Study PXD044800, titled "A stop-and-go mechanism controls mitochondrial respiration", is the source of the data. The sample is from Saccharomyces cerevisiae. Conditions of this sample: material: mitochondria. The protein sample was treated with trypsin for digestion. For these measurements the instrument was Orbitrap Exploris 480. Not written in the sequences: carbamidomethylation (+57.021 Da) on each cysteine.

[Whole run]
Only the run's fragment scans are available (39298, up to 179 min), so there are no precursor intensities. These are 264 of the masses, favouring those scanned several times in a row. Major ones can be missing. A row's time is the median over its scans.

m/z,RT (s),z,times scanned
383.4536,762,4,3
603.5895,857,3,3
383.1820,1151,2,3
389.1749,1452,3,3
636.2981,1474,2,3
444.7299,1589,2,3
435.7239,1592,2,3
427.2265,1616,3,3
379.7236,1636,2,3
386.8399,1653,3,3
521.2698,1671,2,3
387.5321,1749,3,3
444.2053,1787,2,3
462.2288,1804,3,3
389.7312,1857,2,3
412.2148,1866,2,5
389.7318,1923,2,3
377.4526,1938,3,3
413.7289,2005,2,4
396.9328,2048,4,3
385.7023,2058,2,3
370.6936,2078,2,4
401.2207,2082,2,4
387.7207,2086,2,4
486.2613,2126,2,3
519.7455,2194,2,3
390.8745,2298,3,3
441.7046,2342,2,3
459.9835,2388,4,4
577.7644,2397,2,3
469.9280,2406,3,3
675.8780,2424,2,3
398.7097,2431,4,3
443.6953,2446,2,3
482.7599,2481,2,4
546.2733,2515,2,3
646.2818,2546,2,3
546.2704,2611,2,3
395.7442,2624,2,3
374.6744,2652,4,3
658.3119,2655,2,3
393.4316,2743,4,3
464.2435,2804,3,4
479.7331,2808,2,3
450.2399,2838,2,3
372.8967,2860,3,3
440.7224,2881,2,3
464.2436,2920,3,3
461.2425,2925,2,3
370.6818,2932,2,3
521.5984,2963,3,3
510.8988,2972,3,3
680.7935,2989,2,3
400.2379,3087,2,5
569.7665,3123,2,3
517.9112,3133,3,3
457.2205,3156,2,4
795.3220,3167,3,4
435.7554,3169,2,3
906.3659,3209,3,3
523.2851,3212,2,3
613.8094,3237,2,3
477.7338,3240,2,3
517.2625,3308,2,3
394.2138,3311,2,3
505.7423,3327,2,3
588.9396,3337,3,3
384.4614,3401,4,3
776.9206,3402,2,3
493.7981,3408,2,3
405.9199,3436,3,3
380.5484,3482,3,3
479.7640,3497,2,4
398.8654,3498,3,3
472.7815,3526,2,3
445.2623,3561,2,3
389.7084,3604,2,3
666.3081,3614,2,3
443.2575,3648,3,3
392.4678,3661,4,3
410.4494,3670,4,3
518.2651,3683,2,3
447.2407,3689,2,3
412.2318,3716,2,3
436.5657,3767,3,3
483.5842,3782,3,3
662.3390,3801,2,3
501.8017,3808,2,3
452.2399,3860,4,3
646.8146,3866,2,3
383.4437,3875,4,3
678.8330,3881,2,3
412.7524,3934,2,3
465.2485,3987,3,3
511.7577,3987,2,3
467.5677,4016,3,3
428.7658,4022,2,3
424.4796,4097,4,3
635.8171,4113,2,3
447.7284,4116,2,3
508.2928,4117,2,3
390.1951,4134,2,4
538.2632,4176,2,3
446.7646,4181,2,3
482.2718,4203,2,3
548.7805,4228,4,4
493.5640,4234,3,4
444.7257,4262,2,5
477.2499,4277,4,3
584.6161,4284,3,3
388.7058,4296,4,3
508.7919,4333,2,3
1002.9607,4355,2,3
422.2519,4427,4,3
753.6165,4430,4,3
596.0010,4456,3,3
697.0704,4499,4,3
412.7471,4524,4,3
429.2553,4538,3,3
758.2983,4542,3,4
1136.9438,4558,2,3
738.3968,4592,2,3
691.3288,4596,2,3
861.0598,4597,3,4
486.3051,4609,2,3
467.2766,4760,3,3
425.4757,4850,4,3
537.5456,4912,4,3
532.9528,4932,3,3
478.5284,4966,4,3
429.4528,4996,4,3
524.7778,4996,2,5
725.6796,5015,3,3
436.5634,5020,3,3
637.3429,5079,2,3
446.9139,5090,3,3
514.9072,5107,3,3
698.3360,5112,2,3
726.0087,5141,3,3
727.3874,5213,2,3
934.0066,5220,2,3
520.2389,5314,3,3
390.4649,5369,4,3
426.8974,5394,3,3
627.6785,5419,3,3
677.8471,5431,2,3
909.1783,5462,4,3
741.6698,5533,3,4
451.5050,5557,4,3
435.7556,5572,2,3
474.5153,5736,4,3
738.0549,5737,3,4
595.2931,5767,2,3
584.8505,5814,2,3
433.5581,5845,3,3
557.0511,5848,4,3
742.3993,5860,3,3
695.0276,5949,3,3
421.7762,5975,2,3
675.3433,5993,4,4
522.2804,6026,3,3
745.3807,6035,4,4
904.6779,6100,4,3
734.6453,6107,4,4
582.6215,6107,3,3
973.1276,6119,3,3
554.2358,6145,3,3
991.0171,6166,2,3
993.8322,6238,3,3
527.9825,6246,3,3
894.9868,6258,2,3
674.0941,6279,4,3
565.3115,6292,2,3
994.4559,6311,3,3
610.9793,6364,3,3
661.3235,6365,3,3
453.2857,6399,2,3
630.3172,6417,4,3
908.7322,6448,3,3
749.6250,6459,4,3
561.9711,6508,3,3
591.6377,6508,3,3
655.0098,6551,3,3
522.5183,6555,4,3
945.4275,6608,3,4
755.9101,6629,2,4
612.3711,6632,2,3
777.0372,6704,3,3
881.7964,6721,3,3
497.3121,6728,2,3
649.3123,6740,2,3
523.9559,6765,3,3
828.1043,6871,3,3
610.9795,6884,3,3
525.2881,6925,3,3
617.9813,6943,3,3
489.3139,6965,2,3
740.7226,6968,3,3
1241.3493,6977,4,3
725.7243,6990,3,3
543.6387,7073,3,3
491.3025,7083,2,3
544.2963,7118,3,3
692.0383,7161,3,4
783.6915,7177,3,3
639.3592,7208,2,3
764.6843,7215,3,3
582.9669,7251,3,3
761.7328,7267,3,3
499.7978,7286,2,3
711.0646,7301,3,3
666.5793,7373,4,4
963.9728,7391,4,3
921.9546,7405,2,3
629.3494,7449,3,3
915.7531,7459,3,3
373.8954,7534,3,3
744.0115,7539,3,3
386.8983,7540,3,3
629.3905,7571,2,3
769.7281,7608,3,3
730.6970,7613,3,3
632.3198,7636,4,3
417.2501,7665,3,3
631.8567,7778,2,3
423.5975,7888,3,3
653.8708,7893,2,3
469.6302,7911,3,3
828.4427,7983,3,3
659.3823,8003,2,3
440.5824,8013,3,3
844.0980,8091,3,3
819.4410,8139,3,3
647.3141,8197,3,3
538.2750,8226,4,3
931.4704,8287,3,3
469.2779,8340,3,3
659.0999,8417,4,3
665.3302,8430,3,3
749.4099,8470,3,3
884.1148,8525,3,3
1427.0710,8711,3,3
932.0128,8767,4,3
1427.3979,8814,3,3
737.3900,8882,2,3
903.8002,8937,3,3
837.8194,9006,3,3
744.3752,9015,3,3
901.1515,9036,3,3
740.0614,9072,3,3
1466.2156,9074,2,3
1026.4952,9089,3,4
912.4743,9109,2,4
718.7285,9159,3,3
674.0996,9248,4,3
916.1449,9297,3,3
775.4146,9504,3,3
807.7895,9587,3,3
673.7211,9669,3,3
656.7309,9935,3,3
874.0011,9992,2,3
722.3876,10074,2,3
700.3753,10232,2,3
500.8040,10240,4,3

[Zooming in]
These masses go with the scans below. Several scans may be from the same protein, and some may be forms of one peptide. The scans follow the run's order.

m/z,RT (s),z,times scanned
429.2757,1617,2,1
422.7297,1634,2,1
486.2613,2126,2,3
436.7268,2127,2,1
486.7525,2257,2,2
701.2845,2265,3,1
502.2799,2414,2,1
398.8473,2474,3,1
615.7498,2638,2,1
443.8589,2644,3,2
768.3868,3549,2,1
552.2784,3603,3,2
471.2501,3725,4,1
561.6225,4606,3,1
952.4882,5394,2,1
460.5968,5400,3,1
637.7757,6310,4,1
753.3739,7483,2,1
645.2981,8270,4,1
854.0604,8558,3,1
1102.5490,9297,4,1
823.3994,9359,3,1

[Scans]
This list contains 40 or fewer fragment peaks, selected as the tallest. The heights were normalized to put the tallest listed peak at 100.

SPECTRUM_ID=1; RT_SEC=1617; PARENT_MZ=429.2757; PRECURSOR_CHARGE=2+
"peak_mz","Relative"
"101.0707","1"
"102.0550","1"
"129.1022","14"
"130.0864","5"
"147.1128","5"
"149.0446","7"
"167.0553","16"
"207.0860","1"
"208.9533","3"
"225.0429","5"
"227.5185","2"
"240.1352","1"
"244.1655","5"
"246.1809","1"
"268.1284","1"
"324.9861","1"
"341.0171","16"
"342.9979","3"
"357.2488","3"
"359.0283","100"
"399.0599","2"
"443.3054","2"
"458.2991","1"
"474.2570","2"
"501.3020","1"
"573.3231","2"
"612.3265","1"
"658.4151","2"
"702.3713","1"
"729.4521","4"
Shortlist:
- KATVTPIK (confidence 90%)
Protein: Pyruvate dehydrogenase complex protein X component, mitochondrial (PDX1, P16451)
Explained peaks:
129.1022: y1-H2O
130.0864: y1-NH3
147.1128: y1
357.2488: y3
458.2991: y4
501.3020: b5
658.4151: y6
729.4521: y7

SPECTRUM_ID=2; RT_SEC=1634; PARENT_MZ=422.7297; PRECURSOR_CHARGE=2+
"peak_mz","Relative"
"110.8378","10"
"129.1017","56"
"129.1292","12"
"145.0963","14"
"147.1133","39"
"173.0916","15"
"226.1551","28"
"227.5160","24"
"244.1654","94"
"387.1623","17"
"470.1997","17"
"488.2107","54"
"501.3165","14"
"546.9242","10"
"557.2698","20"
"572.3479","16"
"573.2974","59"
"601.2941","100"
Shortlist:
- (+27.99)-TAWTLPK (confidence 85%)
Protein: Peroxiredoxin PRX1, mitochondrial (PRX1, P34227)
Explained peaks:
129.1017: y1-H2O
147.1133: y1
173.0916: a2
226.1551: y2-H2O
244.1654: y2
387.1623: b3
470.1997: b4-H2O
488.2107: b4
573.2974: a5
601.2941: b5

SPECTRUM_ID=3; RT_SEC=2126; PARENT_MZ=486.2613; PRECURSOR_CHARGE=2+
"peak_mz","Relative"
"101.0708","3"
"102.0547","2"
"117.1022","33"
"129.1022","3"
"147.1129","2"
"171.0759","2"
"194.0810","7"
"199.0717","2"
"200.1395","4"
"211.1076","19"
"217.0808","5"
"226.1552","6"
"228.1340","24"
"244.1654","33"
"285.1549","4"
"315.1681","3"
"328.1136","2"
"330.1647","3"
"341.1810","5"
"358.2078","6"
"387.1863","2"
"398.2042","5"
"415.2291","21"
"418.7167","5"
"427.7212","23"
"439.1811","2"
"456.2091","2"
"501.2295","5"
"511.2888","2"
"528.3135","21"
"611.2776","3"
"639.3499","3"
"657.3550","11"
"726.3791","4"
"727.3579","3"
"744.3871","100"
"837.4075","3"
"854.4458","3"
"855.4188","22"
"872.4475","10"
Shortlist:
- VQSELGNPK (confidence 99%)
Protein: ATP synthase subunit 4, mitochondrial (ATP4, P05626)
Explained peaks:
101.0708: imm Q
102.0547: imm E
129.1022: y1-H2O
147.1129: y1
199.0717: SE-H2O internal
200.1395: a2
211.1076: b2-NH3
217.0808: SE internal
226.1552: y2-H2O
228.1340: b2
244.1654: y2
285.1549: LGN internal
315.1681: b3
330.1647: SEL internal
341.1810: y3-NH3
358.2078: y3
387.1863: SELG internal
398.2042: y4-NH3
415.2291: y4
427.7212: y8-H2O++
511.2888: y5-NH3
528.3135: y5
639.3499: y6-H2O
657.3550: y6
726.3791: y7-H2O
727.3579: y7-NH3
744.3871: y7
855.4188: y8-NH3
872.4475: y8

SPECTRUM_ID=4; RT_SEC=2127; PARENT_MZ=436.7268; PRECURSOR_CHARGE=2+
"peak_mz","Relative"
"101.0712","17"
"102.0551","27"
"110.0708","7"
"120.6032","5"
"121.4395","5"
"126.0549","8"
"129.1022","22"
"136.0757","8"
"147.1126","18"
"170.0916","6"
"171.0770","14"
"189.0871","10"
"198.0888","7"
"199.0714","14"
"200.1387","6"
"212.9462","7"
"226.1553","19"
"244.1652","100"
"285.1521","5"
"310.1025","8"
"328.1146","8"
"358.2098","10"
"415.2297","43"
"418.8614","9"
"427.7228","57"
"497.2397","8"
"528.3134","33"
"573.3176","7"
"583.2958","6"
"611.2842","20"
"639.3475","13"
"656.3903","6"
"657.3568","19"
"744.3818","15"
Compared with scan 3, this peptide measures about 99.07 Da lighter. Recurring here: that scan's y1, y2, y3, y4, y5, y6 and y7.
Shortlist:
- QSELGNPK (confidence 99%)
Protein: ATP synthase subunit 4, mitochondrial (ATP4, P05626)
Explained peaks:
101.0712: a1
102.0551: imm E
129.1022: y1-H2O
147.1126: y1
198.0888: b2-H2O
199.0714: b2-NH3
226.1553: y2-H2O
244.1652: y2
328.1146: b3-NH3
358.2098: y3
415.2297: y4
427.7228: precursor-H2O++
497.2397: b5-H2O
528.3134: y5
639.3475: y6-H2O
657.3568: y6
744.3818: y7

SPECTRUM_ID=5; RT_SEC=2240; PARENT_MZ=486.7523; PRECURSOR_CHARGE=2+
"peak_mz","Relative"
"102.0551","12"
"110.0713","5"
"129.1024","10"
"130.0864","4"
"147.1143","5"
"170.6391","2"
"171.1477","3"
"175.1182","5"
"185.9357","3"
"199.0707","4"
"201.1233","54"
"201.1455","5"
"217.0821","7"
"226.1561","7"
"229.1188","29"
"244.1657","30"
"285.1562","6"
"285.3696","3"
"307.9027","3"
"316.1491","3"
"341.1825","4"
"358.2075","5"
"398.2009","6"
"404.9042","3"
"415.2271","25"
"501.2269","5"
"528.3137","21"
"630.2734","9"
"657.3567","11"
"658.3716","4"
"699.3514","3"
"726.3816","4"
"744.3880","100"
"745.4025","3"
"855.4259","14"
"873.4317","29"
Compared with scan 3, this peptide measures about 0.98 Da heavier. The peaks in common include that scan's y1, y2, y3, y4, y5, y6 and y7. Moved by the same mass: that scan's b2 to 229.1188, b3 to 316.1491, y8 to 873.4317.
Shortlist:
- VQ(+0.98)SELGNPK (confidence 99%)
Protein: ATP synthase subunit 4, mitochondrial (ATP4, P05626)
Explained peaks:
102.0551: imm E
129.1024: y1-H2O
130.0864: y1-NH3
147.1143: y1
199.0707: Q(+0.98)S-H2O internal
201.1233: a2
217.0821: Q(+0.98)S internal
226.1561: y2-H2O
229.1188: b2
244.1657: y2
285.1562: LGN internal
316.1491: b3
341.1825: y3-NH3
358.2075: y3
398.2009: y4-NH3
415.2271: y4
528.3137: y5
657.3567: y6
726.3816: y7-H2O
744.3880: y7
855.4259: y8-H2O
873.4317: y8

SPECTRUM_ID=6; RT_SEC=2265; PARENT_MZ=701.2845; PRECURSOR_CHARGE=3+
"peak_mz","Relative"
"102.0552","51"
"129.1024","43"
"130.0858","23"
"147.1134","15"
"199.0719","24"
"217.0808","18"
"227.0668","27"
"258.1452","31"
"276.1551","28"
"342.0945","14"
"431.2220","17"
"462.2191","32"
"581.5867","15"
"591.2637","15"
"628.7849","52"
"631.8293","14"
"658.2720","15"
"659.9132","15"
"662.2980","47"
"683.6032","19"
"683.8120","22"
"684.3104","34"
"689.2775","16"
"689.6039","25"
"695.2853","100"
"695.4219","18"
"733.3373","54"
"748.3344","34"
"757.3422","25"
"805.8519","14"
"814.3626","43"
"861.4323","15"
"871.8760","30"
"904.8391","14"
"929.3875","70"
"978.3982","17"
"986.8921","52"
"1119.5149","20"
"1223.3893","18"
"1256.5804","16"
Shortlist:
- EDDDNEQHEEKAAEGEEK (confidence 99%)
Protein: Cytochrome b-c1 complex subunit 6, mitochondrial (QCR6, P00127)
Explained peaks:
102.0552: a1
129.1024: y1-H2O
130.0858: y1-NH3
147.1134: y1
217.0808: a2
227.0668: b2-H2O
258.1452: y2-H2O
276.1551: y2
342.0945: b3-H2O
431.2220: y8++
462.2191: y4
581.5867: y15+++
591.2637: y5
628.7849: y11++
658.2720: y17+++
662.2980: y6
683.8120: y12-H2O++
684.3104: y12-NH3++
695.2853: precursor-H2O+++
733.3373: y7
748.3344: y13-H2O++
757.3422: y13++
805.8519: y14-NH3++
814.3626: y14++
861.4323: y8
871.8760: y15++
904.8391: b16-H2O++
929.3875: y16++
978.3982: y17-NH3++
986.8921: y17++
1119.5149: y10
1256.5804: y11

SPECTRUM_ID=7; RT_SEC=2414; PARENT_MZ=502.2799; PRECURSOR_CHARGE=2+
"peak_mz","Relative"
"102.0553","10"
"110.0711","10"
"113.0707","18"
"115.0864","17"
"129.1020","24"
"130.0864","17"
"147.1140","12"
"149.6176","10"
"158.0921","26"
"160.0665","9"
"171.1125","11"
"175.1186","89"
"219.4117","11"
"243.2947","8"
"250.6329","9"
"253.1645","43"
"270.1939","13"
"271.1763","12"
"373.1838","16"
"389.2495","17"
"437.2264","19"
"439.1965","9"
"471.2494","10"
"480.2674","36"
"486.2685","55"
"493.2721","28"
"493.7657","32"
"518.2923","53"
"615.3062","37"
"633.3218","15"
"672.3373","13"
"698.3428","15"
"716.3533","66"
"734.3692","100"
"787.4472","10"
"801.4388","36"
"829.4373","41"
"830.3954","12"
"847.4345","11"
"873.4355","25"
Shortlist:
- LRTDETLR (confidence 99%)
Protein: UPF0495 protein YPR010C-A (YPR010C-A, A5Z2X5)
Explained peaks:
102.0553: imm E
158.0921: y1-NH3
175.1186: y1
253.1645: b2-NH3
270.1939: b2
271.1763: y2-NH3
373.1838: RTD internal
389.2495: y3
437.2264: y7-NH3++
486.2685: b4
493.2721: precursor-H2O++
493.7657: precursor-NH3++
518.2923: y4
615.3062: b5
633.3218: y5
698.3428: b6-H2O
716.3533: b6
734.3692: y6
829.4373: b7
873.4355: y7-NH3

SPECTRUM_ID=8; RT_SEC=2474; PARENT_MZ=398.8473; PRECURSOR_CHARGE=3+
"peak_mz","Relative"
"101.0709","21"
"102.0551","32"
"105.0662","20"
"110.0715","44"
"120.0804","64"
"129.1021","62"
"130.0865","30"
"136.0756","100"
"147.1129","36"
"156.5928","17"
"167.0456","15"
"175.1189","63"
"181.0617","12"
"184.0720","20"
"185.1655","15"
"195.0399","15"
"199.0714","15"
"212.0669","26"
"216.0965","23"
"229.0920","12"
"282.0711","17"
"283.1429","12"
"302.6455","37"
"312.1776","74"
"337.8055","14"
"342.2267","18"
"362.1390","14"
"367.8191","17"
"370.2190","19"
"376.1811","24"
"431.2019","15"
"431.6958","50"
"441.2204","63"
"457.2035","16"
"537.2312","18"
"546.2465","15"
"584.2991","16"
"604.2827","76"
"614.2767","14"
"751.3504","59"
Shortlist:
- NNSQFYEHR (confidence 99%)
Protein: Magnesium transporter MRS2, mitochondrial (MRS2, Q01926)
Explained peaks:
101.0709: imm Q
102.0551: imm E
110.0715: imm H
120.0804: imm F
136.0756: imm Y
156.5928: y2++
175.1189: y1
212.0669: b2-NH3
216.0965: SQ internal
229.0920: b2
302.6455: y4++
312.1776: y2
376.1811: y5++
431.2019: y6-H2O++
431.6958: y6-NH3++
441.2204: y3
604.2827: y4
751.3504: y5

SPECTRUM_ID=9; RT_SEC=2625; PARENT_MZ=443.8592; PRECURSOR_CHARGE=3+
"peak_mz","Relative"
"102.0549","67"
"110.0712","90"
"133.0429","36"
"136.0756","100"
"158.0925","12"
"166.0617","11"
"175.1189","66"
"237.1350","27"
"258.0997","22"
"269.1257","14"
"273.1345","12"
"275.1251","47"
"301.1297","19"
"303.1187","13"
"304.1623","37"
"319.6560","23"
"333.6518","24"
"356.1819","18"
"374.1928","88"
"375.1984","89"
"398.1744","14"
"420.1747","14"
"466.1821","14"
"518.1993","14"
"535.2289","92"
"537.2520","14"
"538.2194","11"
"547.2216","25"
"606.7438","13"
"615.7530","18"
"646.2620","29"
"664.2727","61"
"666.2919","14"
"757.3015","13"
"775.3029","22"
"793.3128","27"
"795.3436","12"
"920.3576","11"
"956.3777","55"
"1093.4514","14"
Shortlist:
- VHHYEECAER (confidence 99%)
Protein: Cytochrome b-c1 complex subunit 6, mitochondrial (QCR6, P00127)
Explained peaks:
102.0549: imm E
110.0712: imm H
133.0429: imm C(cam)
136.0756: imm Y
158.0925: y1-NH3
175.1189: y1
237.1350: b2
273.1345: HY-CO internal
275.1251: HH internal
301.1297: HY internal
304.1623: y2
333.6518: b5++
356.1819: b3-H2O
374.1928: b3
375.1984: y3
398.1744: b6++
518.1993: y4-NH3
535.2289: y4
537.2520: b4
538.2194: y8-H2O++
547.2216: y8++
606.7438: y9-H2O++
615.7530: y9++
646.2620: y5-H2O
664.2727: y5
666.2919: b5
775.3029: y6-H2O
793.3128: y6
795.3436: b6
956.3777: y7

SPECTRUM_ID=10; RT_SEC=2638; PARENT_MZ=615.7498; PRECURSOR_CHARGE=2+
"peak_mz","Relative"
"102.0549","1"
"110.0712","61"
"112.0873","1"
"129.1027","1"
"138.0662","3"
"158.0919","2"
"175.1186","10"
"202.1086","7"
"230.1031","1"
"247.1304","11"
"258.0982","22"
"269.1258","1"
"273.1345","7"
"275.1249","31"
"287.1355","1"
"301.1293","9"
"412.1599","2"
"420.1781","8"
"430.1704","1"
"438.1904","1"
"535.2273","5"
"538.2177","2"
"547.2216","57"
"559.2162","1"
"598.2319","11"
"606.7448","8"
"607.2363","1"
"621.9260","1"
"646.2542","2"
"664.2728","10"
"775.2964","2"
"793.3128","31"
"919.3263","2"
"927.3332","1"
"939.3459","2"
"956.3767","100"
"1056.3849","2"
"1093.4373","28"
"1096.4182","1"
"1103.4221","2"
Relative to scan 9, this peptide measures about 99.07 Da lighter. Recurring here: that scan's y1, y4, y5, y6, y7 and y8++. Shifted by that mass: scan 9's b3 to 275.1249 (b2 here), b4 to 438.1904 (b3 here).
Shortlist:
- HHYEECAER (confidence 99%)
Protein: Cytochrome b-c1 complex subunit 6, mitochondrial (QCR6, P00127)
Explained peaks:
102.0549: imm E
110.0712: imm H
112.0873: imm R-NH3
158.0919: y1-NH3
175.1186: y1
247.1304: a2
273.1345: HY-CO internal
275.1249: b2
287.1355: y2-NH3
301.1293: HY internal
412.1599: HYE-H2O internal
420.1781: b3-H2O
430.1704: HYE internal
438.1904: b3
535.2273: y4
538.2177: y8-H2O++
547.2216: y8++
559.2162: HYEE internal
606.7448: precursor-H2O++
607.2363: precursor-NH3++
646.2542: y5-H2O
664.2728: y5
775.2964: y6-H2O
793.3128: y6
927.3332: b7
939.3459: y7-NH3
956.3767: y7
1056.3849: b8
1093.4373: y8

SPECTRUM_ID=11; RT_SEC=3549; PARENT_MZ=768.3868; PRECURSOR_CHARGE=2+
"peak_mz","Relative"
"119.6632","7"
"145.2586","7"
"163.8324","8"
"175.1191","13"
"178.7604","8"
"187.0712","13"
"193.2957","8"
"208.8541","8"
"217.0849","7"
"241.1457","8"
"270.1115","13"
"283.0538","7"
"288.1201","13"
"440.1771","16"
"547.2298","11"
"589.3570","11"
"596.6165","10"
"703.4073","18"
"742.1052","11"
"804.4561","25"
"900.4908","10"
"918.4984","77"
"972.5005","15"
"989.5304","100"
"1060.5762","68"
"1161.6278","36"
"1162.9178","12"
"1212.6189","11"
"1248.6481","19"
Shortlist:
- ADTSTAANTNSTILR (confidence 99%)
Protein: Magnesium transporter MRS2, mitochondrial (MRS2, Q01926)
Explained peaks:
175.1191: y1
187.0712: b2
270.1115: b3-H2O
288.1201: b3
547.2298: b6
589.3570: y5
703.4073: y6
804.4561: y7
900.4908: y8-H2O
918.4984: y8
972.5005: y9-NH3
989.5304: y9
1060.5762: y10
1161.6278: y11
1248.6481: y12

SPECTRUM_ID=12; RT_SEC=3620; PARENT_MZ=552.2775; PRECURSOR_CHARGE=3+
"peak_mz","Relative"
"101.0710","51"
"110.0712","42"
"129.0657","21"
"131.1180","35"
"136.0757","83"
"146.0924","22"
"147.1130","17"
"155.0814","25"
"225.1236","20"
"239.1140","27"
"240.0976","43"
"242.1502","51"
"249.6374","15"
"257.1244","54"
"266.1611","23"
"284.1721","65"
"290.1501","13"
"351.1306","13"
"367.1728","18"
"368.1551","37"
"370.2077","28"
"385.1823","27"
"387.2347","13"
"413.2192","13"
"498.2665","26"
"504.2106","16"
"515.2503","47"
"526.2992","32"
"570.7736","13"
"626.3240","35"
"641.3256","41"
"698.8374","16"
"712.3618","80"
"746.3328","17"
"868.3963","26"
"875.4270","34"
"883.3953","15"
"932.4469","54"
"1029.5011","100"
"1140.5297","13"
Shortlist:
- IQQQQPGYADLEHK (confidence 99%)
Protein: Cytochrome b-c1 complex subunit 6, mitochondrial (QCR6, P00127)
Explained peaks:
101.0710: imm Q
110.0712: imm H
136.0757: imm Y
147.1130: y1
155.0814: PG internal
225.1236: b2-NH3
242.1502: b2
257.1244: QQ internal
266.1611: y2-H2O
284.1721: y2
370.2077: b3
385.1823: QQQ internal
413.2192: y3
498.2665: b4
504.2106: PGYAD internal
515.2503: y9++
526.2992: y4
570.7736: y10-NH3++
626.3240: b5
641.3256: y5
712.3618: y6
875.4270: y7
932.4469: y8
1029.5011: y9
1140.5297: y10-NH3

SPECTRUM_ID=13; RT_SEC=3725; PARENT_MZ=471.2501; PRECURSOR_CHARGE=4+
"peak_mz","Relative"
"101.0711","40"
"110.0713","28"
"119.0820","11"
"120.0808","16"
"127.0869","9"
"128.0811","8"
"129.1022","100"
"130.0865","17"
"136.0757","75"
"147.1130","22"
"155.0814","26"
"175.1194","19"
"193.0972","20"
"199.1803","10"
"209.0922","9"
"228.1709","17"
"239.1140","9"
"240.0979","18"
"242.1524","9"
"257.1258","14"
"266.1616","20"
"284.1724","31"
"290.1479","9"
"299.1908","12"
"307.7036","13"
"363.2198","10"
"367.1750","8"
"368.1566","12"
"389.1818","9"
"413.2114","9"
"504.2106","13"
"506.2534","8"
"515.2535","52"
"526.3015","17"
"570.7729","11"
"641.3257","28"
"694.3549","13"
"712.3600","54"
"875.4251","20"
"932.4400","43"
Compared with scan 12, this peptide measures about 227.16 Da heavier. Shared peaks include scan 12's y2, y3, y4, y5, y6, y7, y8 and y9++.
Shortlist:
- VKIQQQQPGYADLEHK (confidence 99%)
Protein: Cytochrome b-c1 complex subunit 6, mitochondrial (QCR6, P00127)
Explained peaks:
101.0711: imm Q
110.0713: imm H
127.0869: PG-CO internal
129.1022: y1-H2O
130.0865: y1-NH3
136.0757: imm Y
147.1130: y1
155.0814: PG internal
228.1709: b2
242.1524: IQ internal
257.1258: QQ internal
266.1616: y2-H2O
284.1724: y2
299.1908: b5++
363.2198: b6++
389.1818: PGYA internal
413.2114: y3
504.2106: PGYAD internal
506.2534: y9-H2O++
515.2535: y9++
526.3015: y4
570.7729: y10-NH3++
641.3257: y5
694.3549: y6-H2O
712.3600: y6
875.4251: y7
932.4400: y8

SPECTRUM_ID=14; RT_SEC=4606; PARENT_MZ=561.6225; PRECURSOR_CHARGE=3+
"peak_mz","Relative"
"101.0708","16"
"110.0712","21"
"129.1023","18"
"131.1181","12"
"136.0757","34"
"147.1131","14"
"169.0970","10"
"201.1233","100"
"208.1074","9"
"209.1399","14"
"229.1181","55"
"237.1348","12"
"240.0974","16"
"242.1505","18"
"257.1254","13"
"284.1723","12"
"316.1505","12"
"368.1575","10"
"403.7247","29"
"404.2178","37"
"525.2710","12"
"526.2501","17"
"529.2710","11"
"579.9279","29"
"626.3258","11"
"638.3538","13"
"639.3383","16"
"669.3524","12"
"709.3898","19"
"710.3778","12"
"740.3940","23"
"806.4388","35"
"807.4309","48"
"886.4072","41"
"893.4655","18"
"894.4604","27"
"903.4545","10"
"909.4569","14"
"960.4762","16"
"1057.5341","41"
Shortlist: unassigned

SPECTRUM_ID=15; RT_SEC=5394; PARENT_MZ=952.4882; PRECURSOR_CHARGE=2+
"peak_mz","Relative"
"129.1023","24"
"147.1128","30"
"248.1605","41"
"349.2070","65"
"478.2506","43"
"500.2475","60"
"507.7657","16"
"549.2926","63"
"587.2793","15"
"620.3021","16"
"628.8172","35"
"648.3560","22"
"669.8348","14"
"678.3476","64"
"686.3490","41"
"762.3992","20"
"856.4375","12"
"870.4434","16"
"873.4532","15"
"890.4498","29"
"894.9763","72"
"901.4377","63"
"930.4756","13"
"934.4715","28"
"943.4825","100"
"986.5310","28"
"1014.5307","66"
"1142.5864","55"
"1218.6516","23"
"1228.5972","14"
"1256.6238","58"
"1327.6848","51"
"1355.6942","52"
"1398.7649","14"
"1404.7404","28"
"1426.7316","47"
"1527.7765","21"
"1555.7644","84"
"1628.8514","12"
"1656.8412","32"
Shortlist:
- DRIDSVSQLQNVAETTK (confidence 99%)
Protein: ATP synthase subunit 4, mitochondrial (ATP4, P05626)
Explained peaks:
129.1023: y1-H2O
147.1128: y1
248.1605: y2
349.2070: y3
478.2506: y4
500.2475: b4
507.7657: b9++
549.2926: y5
587.2793: b5
620.3021: b11-NH3++
628.8172: b11++
648.3560: y6
669.8348: b12-NH3++
678.3476: b12++
686.3490: b6
762.3992: y7
870.4434: b16-H2O++
890.4498: y8
894.9763: y16++
901.4377: b8
943.4825: precursor-H2O++
986.5310: a9
1014.5307: b9
1142.5864: b10
1256.6238: b11
1355.6942: b12
1404.7404: y13
1426.7316: b13
1527.7765: a14
1555.7644: b14

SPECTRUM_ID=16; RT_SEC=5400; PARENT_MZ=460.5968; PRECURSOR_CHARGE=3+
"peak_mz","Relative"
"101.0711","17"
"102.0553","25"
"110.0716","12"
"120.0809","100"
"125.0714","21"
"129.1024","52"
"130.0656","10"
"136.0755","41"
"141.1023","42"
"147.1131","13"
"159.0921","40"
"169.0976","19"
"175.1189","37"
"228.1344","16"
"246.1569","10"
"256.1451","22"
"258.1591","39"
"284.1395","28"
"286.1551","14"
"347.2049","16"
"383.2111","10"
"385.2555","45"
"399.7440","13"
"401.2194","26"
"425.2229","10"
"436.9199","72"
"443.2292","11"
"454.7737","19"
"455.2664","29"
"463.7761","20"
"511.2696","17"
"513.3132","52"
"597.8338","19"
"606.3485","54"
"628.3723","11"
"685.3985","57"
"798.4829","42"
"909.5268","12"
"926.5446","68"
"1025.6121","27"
Shortlist:
- APWVQLGDKPIR (confidence 99%)
Protein: Large ribosomal subunit protein uL22m (MRPL22, P53881)
Explained peaks:
101.0711: imm Q
141.1023: a2
159.0921: imm W
169.0976: b2
175.1189: y1
228.1344: VQ internal
256.1451: PW-CO internal
258.1591: WV-CO internal
284.1395: PW internal
286.1551: WV internal
385.2555: y3
399.7440: y7++
436.9199: y11+++
454.7737: y8-H2O++
455.2664: y8-NH3++
463.7761: y8++
511.2696: PWVQ internal
513.3132: y9++
597.8338: y10-NH3++
606.3485: y10++
628.3723: y5
685.3985: y6
798.4829: y7
909.5268: y8-NH3
926.5446: y8
1025.6121: y9

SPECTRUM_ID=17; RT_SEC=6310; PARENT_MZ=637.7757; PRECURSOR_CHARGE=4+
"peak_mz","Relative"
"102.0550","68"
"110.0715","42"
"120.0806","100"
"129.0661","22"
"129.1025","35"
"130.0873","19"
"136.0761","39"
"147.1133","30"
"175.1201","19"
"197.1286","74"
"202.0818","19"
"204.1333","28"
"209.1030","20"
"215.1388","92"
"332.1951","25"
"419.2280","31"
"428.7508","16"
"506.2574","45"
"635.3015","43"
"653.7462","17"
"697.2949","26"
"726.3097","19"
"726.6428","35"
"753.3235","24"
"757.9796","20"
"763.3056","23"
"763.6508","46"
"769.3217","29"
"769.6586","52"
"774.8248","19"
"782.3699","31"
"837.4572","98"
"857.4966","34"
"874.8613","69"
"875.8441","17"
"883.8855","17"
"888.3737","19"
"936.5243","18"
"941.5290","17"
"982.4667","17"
Shortlist: no peptide assigned

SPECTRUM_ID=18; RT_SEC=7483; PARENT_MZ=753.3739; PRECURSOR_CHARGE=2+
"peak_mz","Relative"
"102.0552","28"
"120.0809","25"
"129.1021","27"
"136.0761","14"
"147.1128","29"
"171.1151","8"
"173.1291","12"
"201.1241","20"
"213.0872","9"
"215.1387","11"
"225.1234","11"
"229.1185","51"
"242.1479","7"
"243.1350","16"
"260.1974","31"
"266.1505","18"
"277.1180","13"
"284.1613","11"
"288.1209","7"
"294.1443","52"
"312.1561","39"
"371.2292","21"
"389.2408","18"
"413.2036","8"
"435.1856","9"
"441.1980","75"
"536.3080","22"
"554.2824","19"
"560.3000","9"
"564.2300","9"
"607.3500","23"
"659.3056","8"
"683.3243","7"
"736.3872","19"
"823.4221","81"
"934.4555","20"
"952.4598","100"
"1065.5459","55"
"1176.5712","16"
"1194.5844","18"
Shortlist:
- (-18.01)-ETVELESEAFELK (confidence 75%)
Protein: ATP synthase subunit 4, mitochondrial (ATP4, P05626), if the peptide is right
Explained peaks:
102.0552: imm E
120.0809: imm F
129.1021: y1-H2O
147.1128: y1
173.1291: TV-CO internal
201.1241: TV internal
213.0872: b2
215.1387: EL-CO internal
225.1234: EL-H2O internal
229.1185: VE internal
243.1350: EL internal
260.1974: y2
277.1180: FE internal
284.1613: a3
288.1209: SEA internal
294.1443: b3-H2O
312.1561: b3
371.2292: y3-H2O
389.2408: y3
413.2036: a4
435.1856: SEAF internal
441.1980: b4
536.3080: y4
554.2824: b5
607.3500: y5
683.3243: b6
736.3872: y6
823.4221: y7
934.4555: y8-H2O
952.4598: y8
1065.5459: y9
1176.5712: y10-H2O
1194.5844: y10

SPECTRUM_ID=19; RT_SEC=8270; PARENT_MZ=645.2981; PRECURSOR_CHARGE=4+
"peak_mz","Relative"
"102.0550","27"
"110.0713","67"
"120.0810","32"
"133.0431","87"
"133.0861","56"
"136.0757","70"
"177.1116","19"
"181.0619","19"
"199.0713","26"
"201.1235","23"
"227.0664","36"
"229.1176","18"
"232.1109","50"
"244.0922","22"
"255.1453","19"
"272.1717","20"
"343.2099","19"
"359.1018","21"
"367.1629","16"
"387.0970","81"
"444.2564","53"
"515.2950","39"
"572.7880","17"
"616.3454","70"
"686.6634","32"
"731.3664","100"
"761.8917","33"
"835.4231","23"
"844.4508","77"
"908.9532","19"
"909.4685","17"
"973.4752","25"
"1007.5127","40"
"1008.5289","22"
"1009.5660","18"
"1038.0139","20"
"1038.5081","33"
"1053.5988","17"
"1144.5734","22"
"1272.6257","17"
Shortlist:
- EDCVEEFFHLQHYLDTATAPR (confidence 99%)
Protein: Cytochrome b-c1 complex subunit 6, mitochondrial (QCR6, P00127)
Explained peaks:
102.0550: a1
110.0713: imm H
120.0810: imm F
133.0431: imm C(cam)
136.0757: imm Y
201.1235: VE-CO internal
227.0664: b2-H2O
229.1176: VE internal
255.1453: y2-NH3
272.1717: y2
343.2099: y3
387.0970: b3-H2O
444.2564: y4
515.2950: y5
572.7880: y10++
616.3454: y6
731.3664: y7
761.8917: y13++
835.4231: y14++
844.4508: y8
908.9532: y15++
973.4752: y16++
1007.5127: y9
1038.0139: y17++
1038.5081: y17++ isotope
1144.5734: y10
1272.6257: y11

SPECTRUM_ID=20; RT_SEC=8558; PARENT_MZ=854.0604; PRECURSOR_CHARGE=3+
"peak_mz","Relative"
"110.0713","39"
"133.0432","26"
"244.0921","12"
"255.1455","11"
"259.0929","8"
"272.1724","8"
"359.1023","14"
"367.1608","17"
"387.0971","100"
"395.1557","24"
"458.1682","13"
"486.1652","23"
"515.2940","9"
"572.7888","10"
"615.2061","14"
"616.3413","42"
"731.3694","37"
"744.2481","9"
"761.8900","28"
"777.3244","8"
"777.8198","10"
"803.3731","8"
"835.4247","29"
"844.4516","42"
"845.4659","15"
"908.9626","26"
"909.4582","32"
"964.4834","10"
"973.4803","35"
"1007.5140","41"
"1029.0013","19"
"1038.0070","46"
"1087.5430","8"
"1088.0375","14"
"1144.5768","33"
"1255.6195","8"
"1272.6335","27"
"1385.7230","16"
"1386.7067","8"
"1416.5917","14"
Relative to scan 19, this peptide measures about 18.00 Da lighter. Recurring here: scan 19's y10, y10++, y11, y13++, y14++, y15++, y16++ and y17++.
Shortlist:
- (-18.01)-EDCVEEFFHLQHYLDTATAPR (confidence 75%)
Protein: Cytochrome b-c1 complex subunit 6, mitochondrial (QCR6, P00127), if the peptide is right
Explained peaks:
110.0713: imm H
133.0432: imm C(cam)
255.1455: y2-NH3
259.0929: EE internal
272.1724: y2
359.1023: a3
387.0971: b3
458.1682: a4
486.1652: b4
515.2940: y5
572.7888: y10++
615.2061: b5
616.3413: y6
731.3694: y7
744.2481: b6
761.8900: y13++
777.3244: b12++
777.8198: b12++ isotope
835.4247: y14++
844.4516: y8
908.9626: y15++
909.4582: y15++ isotope
964.4834: y16-H2O++
973.4803: y16++
1007.5140: y9
1029.0013: y17-H2O++
1038.0070: y17++
1087.5430: y18++
1088.0375: y18++ isotope
1144.5768: y10
1255.6195: y11-NH3
1272.6335: y11
1385.7230: y12
1416.5917: b11

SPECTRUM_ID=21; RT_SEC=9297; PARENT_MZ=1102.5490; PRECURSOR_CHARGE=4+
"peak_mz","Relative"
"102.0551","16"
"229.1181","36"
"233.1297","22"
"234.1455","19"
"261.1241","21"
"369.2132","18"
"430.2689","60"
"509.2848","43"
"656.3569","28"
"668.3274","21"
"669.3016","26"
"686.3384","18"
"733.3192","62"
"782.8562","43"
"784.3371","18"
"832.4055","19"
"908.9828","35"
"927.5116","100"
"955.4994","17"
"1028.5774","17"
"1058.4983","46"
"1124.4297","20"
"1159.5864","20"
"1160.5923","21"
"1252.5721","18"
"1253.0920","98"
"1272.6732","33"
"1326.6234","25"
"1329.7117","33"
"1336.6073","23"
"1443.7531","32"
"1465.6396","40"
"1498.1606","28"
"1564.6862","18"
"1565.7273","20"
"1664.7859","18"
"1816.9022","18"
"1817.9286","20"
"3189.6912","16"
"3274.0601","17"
Shortlist:
- DLLSADKDAEYDEVVEIDLNTLEPYINGPFTPDLATPVSK (confidence 90%)
Protein: Aconitate hydratase, mitochondrial (ACO1, P19414)
Explained peaks:
102.0551: imm E
229.1181: b2
233.1297: PY-CO internal
234.1455: y2
261.1241: PY internal
369.2132: ATPV internal
430.2689: y4
656.3569: y13-H2O++
733.3192: b13++
782.8562: b14++
908.9828: y17++
927.5116: y9
1028.5774: y10
1058.4983: b10
1272.6732: y12
1329.7117: y13
1336.6073: b12
1443.7531: y14
1465.6396: b13
1564.6862: b14

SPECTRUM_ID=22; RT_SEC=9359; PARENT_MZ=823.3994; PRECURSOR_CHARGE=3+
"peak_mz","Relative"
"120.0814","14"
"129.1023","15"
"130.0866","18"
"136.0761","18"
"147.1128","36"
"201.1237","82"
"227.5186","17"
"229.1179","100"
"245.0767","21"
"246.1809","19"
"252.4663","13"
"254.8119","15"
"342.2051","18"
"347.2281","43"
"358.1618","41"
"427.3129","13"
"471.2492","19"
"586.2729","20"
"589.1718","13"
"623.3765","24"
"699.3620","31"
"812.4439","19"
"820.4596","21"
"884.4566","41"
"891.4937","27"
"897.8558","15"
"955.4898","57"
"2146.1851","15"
Shortlist:
- DLLDELLENDDDLANM(+15.99)YLTVK (confidence 99%)
Protein: Magnesium transporter MRS2, mitochondrial (MRS2, Q01926)
Explained peaks:
129.1023: y1-H2O
130.0866: y1-NH3
136.0761: imm Y
147.1128: y1
201.1237: a2
229.1179: b2
245.0767: DE internal
246.1809: y2
342.2051: b3
347.2281: y3
358.1618: LDE internal
586.2729: b5
623.3765: y5
699.3620: b6
812.4439: b7
820.4596: y7-CH4SO
884.4566: y7
891.4937: y8-CH4SO
955.4898: y8

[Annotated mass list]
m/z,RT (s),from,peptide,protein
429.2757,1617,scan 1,KATVTPIK,PDX1
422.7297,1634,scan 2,(+27.99)-TAWTLPK,PRX1
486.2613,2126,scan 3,VQSELGNPK,ATP4
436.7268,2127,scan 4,QSELGNPK,ATP4
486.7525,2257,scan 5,VQ(+0.98)SELGNPK,ATP4
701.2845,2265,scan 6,EDDDNEQHEEKAAEGEEK,QCR6
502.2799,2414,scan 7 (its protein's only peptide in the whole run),LRTDETLR,YPR010C-A (rests on one peptide)
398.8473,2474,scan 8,NNSQFYEHR,MRS2
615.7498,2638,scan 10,HHYEECAER,QCR6
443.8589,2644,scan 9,VHHYEECAER,QCR6
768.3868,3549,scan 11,ADTSTAANTNSTILR,MRS2
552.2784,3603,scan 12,IQQQQPGYADLEHK,QCR6
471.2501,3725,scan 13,VKIQQQQPGYADLEHK,QCR6
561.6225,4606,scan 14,unknown,-
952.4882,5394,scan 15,DRIDSVSQLQNVAETTK,ATP4
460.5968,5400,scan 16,APWVQLGDKPIR,MRPL22
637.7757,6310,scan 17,unknown,-
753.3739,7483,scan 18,(-18.01)-ETVELESEAFELK (uncertain),"ATP4, if the peptide is right"
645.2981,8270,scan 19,EDCVEEFFHLQHYLDTATAPR,QCR6
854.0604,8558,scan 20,(-18.01)-EDCVEEFFHLQHYLDTATAPR (uncertain),"QCR6, if the peptide is right"
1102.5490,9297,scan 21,DLLSADKDAEYDEVVEIDLNTLEPYINGPFTPDLATPVSK,ACO1
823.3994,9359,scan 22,DLLDELLENDDDLANM(+15.99)YLTVK,MRS2

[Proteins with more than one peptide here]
- Scans 3, 4, 5 and 15: 3 peptides of ATP synthase subunit 4, mitochondrial (ATP4, P05626). These scans cover residues 140-156 and 215-223 of its 244 residues. Scan 18 may belong here too.
- Scans 6, 9, 10, 12, 13 and 19: 6 peptides of Cytochrome b-c1 complex subunit 6, mitochondrial (QCR6, P00127). These scans cover residues 26-43 and 95-141 of its 147 residues. Scan 20 may belong here too.
- Scans 8, 11 and 22: 3 peptides of Magnesium transporter MRS2, mitochondrial (MRS2, Q01926). These scans cover residues 33-47, 165-173 and 235-255 of its 470 residues.